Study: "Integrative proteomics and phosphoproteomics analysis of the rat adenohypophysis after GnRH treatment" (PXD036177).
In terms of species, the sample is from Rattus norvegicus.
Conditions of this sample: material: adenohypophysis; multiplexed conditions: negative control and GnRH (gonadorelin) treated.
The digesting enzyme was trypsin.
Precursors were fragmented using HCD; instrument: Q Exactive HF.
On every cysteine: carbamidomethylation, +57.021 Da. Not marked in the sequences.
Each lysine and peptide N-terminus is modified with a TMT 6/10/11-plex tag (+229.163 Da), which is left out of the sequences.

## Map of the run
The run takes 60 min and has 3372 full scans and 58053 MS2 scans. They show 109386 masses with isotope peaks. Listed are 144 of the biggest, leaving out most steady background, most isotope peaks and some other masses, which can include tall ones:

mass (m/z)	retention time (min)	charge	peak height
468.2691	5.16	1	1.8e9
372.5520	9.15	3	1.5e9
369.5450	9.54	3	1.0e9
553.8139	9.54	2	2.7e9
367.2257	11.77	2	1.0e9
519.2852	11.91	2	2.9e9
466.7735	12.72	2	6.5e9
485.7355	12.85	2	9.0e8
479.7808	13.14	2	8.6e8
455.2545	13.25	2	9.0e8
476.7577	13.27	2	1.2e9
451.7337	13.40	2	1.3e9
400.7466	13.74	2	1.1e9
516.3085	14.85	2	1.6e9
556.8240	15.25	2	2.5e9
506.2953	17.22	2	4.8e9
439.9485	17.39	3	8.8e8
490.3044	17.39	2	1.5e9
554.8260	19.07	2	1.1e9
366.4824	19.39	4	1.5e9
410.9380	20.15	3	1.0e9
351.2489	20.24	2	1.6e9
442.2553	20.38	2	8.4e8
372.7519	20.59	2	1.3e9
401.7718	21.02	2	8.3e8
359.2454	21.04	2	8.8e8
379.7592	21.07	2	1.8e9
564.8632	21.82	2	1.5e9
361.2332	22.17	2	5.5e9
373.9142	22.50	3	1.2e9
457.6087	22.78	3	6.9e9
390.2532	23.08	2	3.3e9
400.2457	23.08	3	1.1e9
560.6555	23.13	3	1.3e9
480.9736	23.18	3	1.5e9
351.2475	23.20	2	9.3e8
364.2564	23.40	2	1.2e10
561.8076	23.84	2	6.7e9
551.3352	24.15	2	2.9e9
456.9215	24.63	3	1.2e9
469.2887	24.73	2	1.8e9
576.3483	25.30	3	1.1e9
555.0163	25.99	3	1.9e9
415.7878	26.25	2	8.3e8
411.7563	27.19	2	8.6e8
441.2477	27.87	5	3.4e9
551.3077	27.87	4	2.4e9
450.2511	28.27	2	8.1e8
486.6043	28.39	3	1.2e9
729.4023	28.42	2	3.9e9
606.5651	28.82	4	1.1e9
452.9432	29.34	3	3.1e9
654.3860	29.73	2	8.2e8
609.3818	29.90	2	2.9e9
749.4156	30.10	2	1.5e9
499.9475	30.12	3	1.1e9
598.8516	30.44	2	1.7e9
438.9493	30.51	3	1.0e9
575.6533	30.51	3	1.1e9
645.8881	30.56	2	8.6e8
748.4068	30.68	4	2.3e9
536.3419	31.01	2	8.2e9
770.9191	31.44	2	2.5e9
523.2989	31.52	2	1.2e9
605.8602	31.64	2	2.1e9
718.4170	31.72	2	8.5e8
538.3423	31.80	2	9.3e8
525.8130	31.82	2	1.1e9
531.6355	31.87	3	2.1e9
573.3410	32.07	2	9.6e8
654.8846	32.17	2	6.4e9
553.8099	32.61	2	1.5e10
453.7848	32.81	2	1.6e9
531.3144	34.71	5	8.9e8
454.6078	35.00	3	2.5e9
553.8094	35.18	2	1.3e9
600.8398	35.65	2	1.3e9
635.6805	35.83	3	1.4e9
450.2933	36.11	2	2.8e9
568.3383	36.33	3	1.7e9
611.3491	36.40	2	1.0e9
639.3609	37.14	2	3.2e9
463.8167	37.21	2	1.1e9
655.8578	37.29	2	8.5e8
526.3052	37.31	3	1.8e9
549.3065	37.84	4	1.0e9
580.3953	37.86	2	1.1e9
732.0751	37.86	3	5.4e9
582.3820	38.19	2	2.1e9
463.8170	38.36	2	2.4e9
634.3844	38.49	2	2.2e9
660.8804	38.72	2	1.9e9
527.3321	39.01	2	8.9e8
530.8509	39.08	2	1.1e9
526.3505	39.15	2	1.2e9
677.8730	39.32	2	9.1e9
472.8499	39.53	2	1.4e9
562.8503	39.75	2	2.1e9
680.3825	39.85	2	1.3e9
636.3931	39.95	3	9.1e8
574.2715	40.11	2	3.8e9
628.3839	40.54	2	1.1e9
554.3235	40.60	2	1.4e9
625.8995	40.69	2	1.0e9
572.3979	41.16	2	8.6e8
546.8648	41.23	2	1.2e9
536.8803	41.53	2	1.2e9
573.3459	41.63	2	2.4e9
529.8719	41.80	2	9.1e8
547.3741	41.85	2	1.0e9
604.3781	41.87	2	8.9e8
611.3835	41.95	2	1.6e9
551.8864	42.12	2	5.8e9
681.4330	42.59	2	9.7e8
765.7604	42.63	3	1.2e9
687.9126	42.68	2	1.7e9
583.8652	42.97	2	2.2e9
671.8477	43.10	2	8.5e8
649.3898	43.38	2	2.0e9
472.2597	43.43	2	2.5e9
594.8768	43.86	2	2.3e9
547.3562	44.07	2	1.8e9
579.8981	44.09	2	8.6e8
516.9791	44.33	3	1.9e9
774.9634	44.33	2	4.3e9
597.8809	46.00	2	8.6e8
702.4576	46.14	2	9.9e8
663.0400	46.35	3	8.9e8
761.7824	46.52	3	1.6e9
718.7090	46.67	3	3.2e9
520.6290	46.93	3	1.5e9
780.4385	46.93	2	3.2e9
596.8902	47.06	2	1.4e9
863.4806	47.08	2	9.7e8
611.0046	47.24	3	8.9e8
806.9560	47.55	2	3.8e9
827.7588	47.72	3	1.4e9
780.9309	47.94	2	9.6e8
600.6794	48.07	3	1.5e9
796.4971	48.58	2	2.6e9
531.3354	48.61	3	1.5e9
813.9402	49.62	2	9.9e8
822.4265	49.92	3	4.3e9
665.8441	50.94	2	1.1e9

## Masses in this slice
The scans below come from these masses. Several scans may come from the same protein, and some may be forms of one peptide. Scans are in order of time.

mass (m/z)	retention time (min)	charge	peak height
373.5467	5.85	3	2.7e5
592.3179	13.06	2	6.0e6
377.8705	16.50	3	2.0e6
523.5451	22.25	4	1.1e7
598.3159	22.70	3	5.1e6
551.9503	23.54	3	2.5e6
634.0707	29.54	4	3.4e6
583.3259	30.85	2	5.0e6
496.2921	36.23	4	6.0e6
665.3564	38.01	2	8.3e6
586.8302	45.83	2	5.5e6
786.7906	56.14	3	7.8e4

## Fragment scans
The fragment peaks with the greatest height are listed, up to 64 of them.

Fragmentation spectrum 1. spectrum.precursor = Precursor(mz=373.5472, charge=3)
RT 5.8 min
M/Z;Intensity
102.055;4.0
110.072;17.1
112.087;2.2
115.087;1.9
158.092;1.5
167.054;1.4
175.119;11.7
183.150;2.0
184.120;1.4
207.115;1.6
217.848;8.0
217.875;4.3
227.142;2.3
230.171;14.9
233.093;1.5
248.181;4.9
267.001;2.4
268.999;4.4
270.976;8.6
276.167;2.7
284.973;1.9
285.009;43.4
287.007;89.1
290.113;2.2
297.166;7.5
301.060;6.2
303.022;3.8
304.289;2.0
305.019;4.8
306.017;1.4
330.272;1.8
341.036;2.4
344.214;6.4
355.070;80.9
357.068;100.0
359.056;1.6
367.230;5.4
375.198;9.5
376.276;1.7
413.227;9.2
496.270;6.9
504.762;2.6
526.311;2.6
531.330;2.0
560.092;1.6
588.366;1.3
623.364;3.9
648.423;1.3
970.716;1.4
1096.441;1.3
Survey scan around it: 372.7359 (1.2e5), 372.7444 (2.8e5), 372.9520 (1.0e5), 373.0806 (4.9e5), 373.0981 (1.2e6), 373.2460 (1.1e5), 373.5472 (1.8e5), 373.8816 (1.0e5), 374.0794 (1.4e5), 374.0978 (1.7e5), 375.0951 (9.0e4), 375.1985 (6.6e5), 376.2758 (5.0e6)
Likeliest peptide: HEPIHTR
Probability: 90%
Alternatives: none
Ions assigned:
102.055 → E immonium
110.072 → H immonium
112.087 → R-NH3 immonium
158.092 → y1-NH3
175.119 → y1
184.120 → b1(2+)
207.115 → y3(2+)
230.171 → tag ion
276.167 → y2
297.166 → b3(2+)
367.230 → b1
413.227 → y3
496.270 → b2
526.311 → y4
623.364 → y5

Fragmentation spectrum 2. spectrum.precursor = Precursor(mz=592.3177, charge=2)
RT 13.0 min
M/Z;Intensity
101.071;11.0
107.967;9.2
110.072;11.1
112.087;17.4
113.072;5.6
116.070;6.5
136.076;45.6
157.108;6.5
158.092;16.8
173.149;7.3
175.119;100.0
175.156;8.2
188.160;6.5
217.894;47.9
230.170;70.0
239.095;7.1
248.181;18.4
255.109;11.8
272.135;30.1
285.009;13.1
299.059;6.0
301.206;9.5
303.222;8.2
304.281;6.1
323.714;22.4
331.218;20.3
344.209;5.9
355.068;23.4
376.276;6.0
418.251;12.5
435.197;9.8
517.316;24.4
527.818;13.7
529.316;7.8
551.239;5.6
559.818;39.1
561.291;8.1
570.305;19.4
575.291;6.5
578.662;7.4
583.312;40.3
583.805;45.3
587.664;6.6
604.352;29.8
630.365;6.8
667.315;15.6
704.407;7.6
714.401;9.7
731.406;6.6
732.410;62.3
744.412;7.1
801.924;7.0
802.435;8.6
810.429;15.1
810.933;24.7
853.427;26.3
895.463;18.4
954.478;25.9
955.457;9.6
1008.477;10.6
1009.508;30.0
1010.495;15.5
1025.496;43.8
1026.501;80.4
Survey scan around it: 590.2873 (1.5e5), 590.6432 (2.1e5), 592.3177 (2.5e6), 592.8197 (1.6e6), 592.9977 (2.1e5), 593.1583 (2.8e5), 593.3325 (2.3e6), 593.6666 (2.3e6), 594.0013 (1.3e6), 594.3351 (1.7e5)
Likeliest peptide: TSVSQYNR
Probability: 99%
Alternatives: none
Ions assigned:
101.071 → Q immonium
112.087 → R-NH3 immonium
136.076 → Y immonium
157.108 → y1-H2O
158.092 → y1-NH3
175.119 → y1
230.170 → tag ion
272.135 → y2-NH3
303.222 → a1
331.218 → b1
418.251 → b2
435.197 → y3-NH3
517.316 → b3
583.312 → precursor-H2O(2+)
583.805 → precursor-NH3(2+)
604.352 → b4
667.315 → y5
714.401 → b5-H2O
732.410 → b5
853.427 → y7
895.463 → b6
1009.508 → b7

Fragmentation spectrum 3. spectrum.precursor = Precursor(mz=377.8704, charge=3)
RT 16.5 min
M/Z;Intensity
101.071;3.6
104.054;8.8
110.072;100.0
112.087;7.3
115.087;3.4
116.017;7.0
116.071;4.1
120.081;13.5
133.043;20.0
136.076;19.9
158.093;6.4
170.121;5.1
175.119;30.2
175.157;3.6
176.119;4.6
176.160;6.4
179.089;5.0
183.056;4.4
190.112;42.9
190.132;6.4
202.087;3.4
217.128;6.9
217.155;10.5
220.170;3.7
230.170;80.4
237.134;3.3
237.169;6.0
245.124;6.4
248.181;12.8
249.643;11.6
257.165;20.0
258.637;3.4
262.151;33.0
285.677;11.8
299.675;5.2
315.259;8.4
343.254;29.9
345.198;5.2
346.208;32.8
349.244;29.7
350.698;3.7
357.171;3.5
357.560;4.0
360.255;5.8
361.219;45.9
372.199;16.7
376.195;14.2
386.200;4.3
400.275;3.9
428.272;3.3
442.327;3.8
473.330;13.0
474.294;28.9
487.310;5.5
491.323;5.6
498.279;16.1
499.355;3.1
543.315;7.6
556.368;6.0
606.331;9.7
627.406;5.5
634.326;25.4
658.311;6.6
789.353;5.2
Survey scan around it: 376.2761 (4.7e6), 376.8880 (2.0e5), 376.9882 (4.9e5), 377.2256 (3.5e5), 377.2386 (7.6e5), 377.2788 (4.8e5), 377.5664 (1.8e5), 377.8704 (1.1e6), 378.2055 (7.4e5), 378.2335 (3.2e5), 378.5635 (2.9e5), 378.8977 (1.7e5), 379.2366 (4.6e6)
Likeliest peptide: IMCHVSR
Probability: 99%
Alternatives: none
Ions assigned:
104.054 → M immonium
110.072 → H immonium
112.087 → R-NH3 immonium
133.043 → C(cam) immonium
158.093 → y1-NH3
175.119 → y1
230.170 → tag ion
237.134 → HV internal
245.124 → y2-NH3
249.643 → y4(2+)
262.151 → y2
315.259 → a1
343.254 → b1
361.219 → y3
372.199 → precursor-NH3(3+)
386.200 → b4(2+)
474.294 → b2
498.279 → y4
606.331 → a3
634.326 → b3
658.311 → y5
789.353 → y6

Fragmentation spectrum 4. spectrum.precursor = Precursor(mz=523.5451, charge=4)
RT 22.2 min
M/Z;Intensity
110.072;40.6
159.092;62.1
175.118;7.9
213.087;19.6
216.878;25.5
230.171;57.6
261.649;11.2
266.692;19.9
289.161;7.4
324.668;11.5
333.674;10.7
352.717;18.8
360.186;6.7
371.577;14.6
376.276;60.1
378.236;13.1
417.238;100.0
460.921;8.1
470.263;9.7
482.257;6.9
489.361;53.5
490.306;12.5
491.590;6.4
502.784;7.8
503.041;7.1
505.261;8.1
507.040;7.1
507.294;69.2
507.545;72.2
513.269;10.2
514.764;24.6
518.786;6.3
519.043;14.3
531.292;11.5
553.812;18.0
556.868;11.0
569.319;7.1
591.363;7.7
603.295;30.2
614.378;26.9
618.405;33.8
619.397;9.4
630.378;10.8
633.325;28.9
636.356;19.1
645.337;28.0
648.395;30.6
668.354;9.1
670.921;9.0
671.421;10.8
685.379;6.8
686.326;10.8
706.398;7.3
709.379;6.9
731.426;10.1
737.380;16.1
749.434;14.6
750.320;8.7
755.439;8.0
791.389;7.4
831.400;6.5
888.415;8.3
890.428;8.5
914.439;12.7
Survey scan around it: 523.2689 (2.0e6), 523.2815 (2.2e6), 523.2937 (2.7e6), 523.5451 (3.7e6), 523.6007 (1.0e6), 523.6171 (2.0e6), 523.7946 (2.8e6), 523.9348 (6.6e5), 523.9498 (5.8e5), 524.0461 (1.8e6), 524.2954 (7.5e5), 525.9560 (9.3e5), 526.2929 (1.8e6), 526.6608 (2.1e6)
Likeliest peptide: DNSGM[+15.9949]IDKHELK selected as M+1
Probability: 99%
Alternatives: none
Ions assigned:
110.072 → H immonium
230.171 → tag ion
371.577 → y5(3+)
376.276 → y1
378.236 → y4(2+)
489.361 → y2
491.590 → b9(3+)
507.294 → precursor-CH4SO(4+)
507.545 → precursor-CH4SO(4+) M+1
518.786 → precursor-H2O(4+)
519.043 → precursor-NH3(4+)
556.868 → y5(2+)
603.295 → b4
614.378 → y6(2+)
618.405 → y3
668.354 → b8(2+)
670.921 → y7(2+)
671.421 → y7(2+) M+1
914.439 → b7-CH4SO

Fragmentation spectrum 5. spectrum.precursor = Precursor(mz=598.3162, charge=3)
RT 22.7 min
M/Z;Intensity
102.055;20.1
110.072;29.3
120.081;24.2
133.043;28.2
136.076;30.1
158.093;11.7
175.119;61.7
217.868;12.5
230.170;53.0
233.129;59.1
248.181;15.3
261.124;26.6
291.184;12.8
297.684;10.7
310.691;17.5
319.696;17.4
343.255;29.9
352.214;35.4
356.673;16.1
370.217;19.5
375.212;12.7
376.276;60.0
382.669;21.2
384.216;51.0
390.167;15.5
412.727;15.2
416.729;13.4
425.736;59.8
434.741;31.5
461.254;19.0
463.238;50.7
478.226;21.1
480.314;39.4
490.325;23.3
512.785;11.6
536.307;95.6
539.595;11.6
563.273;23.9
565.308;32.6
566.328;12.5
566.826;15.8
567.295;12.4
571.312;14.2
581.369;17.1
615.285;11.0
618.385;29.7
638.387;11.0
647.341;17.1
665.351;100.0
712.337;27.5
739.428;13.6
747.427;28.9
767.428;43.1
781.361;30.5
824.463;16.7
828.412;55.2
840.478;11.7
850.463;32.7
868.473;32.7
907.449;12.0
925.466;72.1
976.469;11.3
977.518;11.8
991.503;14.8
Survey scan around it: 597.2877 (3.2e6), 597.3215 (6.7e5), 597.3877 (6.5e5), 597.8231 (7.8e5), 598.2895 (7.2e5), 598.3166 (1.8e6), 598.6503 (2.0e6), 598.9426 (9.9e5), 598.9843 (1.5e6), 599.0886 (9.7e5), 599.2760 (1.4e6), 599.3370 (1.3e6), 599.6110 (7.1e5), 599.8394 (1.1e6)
Likeliest peptide: IHTGETPYECK
Probability: 99%
Alternatives: none
Ions assigned:
102.055 → E immonium
110.072 → H immonium
133.043 → C(cam) immonium
136.076 → Y immonium
230.170 → tag ion
233.129 → PY-CO internal
261.124 → PY internal
291.184 → b3(2+)
310.691 → b4-H2O(2+)
319.696 → b4(2+)
343.255 → b1
375.212 → b5-H2O(2+)
376.276 → y1
384.216 → b5(2+)
390.167 → PYE internal
425.736 → b6-H2O(2+)
434.741 → b6(2+)
463.238 → y5(2+)
480.314 → b2
536.307 → y2
638.387 → b4
647.341 → y3-H2O
665.351 → y3
739.428 → a5
767.428 → b5
828.412 → y4
840.478 → a6
850.463 → b6-H2O
868.473 → b6
907.449 → y5-H2O
925.466 → y5

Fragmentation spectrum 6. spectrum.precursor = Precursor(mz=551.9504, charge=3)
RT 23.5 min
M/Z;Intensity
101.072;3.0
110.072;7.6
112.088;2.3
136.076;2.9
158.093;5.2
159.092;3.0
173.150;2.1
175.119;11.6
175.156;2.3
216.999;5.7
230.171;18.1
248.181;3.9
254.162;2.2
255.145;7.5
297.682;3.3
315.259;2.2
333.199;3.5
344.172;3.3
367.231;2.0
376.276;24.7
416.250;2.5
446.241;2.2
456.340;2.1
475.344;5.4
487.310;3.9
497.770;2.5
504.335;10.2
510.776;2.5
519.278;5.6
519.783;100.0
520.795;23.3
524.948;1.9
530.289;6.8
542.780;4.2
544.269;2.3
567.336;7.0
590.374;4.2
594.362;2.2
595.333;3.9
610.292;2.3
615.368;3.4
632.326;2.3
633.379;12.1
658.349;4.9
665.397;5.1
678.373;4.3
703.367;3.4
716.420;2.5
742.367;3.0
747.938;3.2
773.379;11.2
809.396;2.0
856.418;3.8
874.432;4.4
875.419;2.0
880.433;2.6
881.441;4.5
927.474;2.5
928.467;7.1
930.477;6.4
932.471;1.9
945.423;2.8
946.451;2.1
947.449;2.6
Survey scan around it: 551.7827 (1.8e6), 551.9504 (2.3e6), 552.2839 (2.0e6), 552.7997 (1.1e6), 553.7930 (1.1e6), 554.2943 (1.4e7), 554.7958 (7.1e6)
Likeliest peptide: WNQDTM[+15.9949]EQK
Probability: 99%
Alternatives: none
Ions assigned:
101.072 → Q immonium
159.092 → W immonium
230.171 → tag ion
376.276 → y1
416.250 → b1
487.310 → y2-NH3
504.335 → y2
530.289 → b2
615.368 → y3-H2O
633.379 → y3
658.349 → b3
716.420 → y4-CH4SO
773.379 → b4
856.418 → b5-H2O
874.432 → b5

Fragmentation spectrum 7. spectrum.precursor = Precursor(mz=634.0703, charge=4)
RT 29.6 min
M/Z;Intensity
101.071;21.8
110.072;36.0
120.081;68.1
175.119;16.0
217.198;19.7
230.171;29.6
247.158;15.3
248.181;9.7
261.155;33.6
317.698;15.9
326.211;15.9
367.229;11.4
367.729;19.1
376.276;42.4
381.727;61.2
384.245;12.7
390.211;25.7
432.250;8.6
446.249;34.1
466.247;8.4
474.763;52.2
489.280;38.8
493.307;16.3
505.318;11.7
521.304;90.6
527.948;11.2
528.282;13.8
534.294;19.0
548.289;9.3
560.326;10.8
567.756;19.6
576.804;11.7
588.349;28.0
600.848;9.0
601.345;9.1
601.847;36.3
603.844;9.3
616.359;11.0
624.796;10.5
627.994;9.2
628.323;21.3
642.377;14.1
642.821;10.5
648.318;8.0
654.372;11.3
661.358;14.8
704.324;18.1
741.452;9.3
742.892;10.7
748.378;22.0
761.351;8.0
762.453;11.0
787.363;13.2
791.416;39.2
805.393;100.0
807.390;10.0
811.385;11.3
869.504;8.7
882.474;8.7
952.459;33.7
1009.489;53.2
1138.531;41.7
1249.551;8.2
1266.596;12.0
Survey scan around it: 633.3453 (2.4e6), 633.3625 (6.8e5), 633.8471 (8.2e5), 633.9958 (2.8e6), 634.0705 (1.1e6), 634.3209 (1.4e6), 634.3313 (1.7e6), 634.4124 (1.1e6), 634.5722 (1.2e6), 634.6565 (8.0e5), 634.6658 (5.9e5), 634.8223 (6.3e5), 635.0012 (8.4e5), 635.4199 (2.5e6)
Likeliest peptide: QCGETFPYDSHLQVHEK
Probability: 99%
Alternatives: none
Ions assigned:
101.071 → Q immonium
110.072 → H immonium
120.081 → F immonium
230.171 → tag ion
376.276 → y1
505.318 → y2
527.948 → y11(3+)
528.282 → y11(3+) M+1
560.326 → y7(2+)
603.844 → y8(2+)
642.377 → y3
661.358 → y9(2+)
704.324 → b4
741.452 → y4
742.892 → y10(2+)
787.363 → b5-H2O
791.416 → y11(2+)
869.504 → y5
Likely also present: PGHLQEGFGCVVTNR, charge 3, m/z 634.00; its peaks: y1 175.119, b2 384.245, y3 390.211, y4 489.280, b3 521.304, y5 588.349, y6 748.378, y9 1009.489, y10 1138.531, y11 1266.596

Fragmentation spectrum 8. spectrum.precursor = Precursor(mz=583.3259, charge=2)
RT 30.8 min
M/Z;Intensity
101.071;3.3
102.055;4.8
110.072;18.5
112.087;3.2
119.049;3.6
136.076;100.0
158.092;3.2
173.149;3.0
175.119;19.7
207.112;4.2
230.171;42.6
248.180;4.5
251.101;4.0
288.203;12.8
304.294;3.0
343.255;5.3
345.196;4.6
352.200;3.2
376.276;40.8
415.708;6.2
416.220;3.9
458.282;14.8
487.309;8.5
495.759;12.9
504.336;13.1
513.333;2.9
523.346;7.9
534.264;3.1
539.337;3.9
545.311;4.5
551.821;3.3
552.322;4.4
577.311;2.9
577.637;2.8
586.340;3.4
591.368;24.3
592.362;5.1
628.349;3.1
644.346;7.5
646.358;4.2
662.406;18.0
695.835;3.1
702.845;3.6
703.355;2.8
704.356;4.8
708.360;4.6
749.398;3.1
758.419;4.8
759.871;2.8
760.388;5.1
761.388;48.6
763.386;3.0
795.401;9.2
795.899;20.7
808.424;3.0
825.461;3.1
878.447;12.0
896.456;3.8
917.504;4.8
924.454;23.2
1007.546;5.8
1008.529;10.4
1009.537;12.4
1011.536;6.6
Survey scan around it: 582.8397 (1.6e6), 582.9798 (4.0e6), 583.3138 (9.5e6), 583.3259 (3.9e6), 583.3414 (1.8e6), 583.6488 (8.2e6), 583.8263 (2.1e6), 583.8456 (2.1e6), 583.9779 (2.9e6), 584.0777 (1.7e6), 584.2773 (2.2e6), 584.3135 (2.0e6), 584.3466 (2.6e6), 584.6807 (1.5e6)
Likeliest peptide: LDQYEIR
Probability: 90%
Alternatives: IDQYELR [5%]
Ions assigned for the first candidate:
101.071 → Q immonium
102.055 → E immonium
112.087 → R-NH3 immonium
136.076 → Y immonium
158.092 → y1-NH3
175.119 → y1
230.171 → tag ion
288.203 → y2
343.255 → b1
458.282 → b2
586.340 → b3
749.398 → b4
878.447 → b5

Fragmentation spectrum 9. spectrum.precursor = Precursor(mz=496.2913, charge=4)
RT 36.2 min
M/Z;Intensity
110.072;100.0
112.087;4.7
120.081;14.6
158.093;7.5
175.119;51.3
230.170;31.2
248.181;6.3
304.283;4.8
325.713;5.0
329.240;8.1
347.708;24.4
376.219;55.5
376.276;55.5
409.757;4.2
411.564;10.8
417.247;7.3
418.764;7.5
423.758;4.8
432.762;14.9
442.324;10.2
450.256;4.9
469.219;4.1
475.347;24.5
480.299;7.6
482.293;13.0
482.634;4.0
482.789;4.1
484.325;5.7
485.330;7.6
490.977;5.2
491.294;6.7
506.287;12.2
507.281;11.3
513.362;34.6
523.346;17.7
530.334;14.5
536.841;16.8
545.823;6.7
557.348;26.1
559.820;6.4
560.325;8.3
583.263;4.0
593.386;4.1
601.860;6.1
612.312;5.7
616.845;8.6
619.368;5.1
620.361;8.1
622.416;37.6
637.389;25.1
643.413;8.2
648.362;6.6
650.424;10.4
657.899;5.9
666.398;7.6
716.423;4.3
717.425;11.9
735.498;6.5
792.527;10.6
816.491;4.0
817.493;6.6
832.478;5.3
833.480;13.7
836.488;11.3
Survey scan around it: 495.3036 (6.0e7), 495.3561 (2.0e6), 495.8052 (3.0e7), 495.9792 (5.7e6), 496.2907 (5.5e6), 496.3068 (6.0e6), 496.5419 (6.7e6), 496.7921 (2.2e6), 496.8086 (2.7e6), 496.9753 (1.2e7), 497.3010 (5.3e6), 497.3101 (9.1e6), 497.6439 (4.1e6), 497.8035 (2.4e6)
Likeliest peptide: VIAHPSFHNINFK
Probability: 99%
Alternatives: none
Ions assigned:
110.072 → H immonium
120.081 → F immonium
230.170 → tag ion
325.713 → b4(2+)
329.240 → b1
376.276 → y1
411.564 → b9(3+)
432.762 → y5(2+)
442.324 → b2
469.219 → HPSF internal
491.294 → b7(2+)
513.362 → b3
523.346 → y2
559.820 → b8(2+)
560.325 → b8(2+) M+1
583.263 → PSFHN internal
616.845 → b9(2+)
620.361 → y3-NH3
637.389 → y3
650.424 → b4
816.491 → b6-H2O

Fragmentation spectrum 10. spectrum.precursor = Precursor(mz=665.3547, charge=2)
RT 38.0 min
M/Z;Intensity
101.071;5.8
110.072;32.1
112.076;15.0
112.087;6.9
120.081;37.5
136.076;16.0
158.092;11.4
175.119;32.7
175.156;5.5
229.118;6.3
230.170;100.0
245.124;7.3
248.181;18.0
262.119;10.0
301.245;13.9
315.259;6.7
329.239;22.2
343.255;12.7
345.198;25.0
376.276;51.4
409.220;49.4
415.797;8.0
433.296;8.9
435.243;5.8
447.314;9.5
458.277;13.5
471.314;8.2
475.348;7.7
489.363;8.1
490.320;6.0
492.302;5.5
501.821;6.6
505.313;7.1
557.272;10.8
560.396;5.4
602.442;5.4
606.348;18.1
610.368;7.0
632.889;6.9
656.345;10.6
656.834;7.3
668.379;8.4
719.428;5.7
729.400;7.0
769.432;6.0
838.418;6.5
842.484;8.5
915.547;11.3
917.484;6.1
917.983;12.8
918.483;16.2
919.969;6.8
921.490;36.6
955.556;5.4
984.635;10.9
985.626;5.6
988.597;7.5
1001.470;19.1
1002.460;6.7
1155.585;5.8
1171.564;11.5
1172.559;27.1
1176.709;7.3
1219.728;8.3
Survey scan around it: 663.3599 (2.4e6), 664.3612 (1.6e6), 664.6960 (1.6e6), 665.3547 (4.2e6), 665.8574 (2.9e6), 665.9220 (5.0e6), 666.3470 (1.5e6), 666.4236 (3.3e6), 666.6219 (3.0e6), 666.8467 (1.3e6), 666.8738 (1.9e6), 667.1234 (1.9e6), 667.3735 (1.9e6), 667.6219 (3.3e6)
Likeliest peptide: VYNISDFSR
Probability: 99%
Alternatives: none
Ions assigned:
112.087 → R-NH3 immonium
120.081 → F immonium
136.076 → Y immonium
158.092 → y1-NH3
175.119 → y1
230.170 → tag ion
245.124 → y2-NH3
301.245 → a1
329.239 → b1
409.220 → y3
492.302 → b2
606.348 → b3
656.345 → precursor-H2O(2+)
719.428 → b4
921.490 → b6
1001.470 → y8
1155.585 → b8

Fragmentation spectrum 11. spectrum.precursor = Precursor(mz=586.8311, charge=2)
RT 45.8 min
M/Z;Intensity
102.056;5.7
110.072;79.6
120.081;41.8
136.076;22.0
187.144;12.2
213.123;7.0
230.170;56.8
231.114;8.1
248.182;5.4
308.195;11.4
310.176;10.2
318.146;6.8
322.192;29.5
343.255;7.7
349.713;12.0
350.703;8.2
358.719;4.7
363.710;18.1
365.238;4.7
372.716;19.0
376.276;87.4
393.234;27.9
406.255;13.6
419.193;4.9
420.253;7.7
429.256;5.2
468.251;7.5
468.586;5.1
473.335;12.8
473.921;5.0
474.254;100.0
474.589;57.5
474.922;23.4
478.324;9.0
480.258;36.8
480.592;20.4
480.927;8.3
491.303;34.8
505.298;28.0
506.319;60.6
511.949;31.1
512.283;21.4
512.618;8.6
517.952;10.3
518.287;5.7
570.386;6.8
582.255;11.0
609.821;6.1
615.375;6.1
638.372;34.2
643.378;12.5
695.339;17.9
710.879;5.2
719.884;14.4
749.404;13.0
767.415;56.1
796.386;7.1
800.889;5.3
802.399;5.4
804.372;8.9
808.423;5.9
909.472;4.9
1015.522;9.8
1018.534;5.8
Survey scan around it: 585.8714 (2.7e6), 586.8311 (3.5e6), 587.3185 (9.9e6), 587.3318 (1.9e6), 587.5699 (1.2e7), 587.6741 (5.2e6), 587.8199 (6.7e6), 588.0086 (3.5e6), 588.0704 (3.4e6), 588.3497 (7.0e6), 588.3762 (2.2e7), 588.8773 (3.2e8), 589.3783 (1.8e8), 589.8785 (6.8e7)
Likeliest peptide: none found

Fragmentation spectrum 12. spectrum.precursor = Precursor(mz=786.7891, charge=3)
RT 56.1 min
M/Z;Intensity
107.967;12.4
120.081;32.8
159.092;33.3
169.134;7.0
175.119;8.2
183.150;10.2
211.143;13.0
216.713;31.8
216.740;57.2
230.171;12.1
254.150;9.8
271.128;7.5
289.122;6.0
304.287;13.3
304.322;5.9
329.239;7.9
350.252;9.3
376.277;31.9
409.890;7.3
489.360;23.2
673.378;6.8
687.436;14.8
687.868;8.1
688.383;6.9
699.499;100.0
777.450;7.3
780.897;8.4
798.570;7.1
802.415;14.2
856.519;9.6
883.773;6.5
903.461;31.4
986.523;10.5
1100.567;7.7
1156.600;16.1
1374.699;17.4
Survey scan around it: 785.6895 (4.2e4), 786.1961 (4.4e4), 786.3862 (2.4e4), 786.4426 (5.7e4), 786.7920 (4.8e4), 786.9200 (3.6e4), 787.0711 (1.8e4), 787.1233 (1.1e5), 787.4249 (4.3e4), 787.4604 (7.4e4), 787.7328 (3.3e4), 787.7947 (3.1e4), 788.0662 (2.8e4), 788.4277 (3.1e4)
Likeliest peptide: QDTVETPVGFAWVPLLK
Probability: 99%
Alternatives: none
Ions assigned:
120.081 → F immonium
159.092 → W immonium
183.150 → PL-CO internal
211.143 → PL internal
230.171 → tag ion
254.150 → PVG internal
350.252 → y4(2+)
376.277 → y1
489.360 → y2
673.378 → b4
699.499 → y4
798.570 → y5
802.415 → b5
903.461 → b6
1156.600 → b9
1374.699 → b11

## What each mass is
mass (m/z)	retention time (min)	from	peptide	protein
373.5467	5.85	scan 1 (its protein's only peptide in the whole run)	HEPIHTR	Zfp605 (rests on one peptide)
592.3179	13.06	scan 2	TSVSQYNR	Dock11
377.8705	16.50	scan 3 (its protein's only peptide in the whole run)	IMCHVSR	Pgr15l (rests on one peptide)
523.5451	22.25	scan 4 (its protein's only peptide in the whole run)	DNSGM[+15.9949]IDKHELK selected as M+1	Pdcd6 (rests on one peptide)
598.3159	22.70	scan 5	IHTGETPYECK	RCG29233 (A6K963)
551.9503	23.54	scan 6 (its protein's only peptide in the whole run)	WNQDTM[+15.9949]EQK	Sf1 (rests on one peptide)
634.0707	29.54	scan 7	QCGETFPYDSHLQVHEK	RCG29233 (A6K963)
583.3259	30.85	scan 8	LDQYEIR	Dock11
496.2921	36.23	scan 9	VIAHPSFHNINFK	Supt6h
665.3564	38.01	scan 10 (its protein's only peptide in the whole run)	VYNISDFSR	Fads1 (rests on one peptide)
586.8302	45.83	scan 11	no label	-
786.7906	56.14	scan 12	QDTVETPVGFAWVPLLK	Dock11

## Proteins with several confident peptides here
- Scans 2, 8 and 12: 3 peptides of Dedicator of cytokinesis 11 (Dock11, A0A0G2JV16). These scans cover residues 748-764 and 1279-1293 of its 2086 residues.
- Scans 5 and 7: 2 peptides of RCG29233 (LOC102546572, A6K963). These scans cover residues 326-336 and 561-577 of its 615 residues.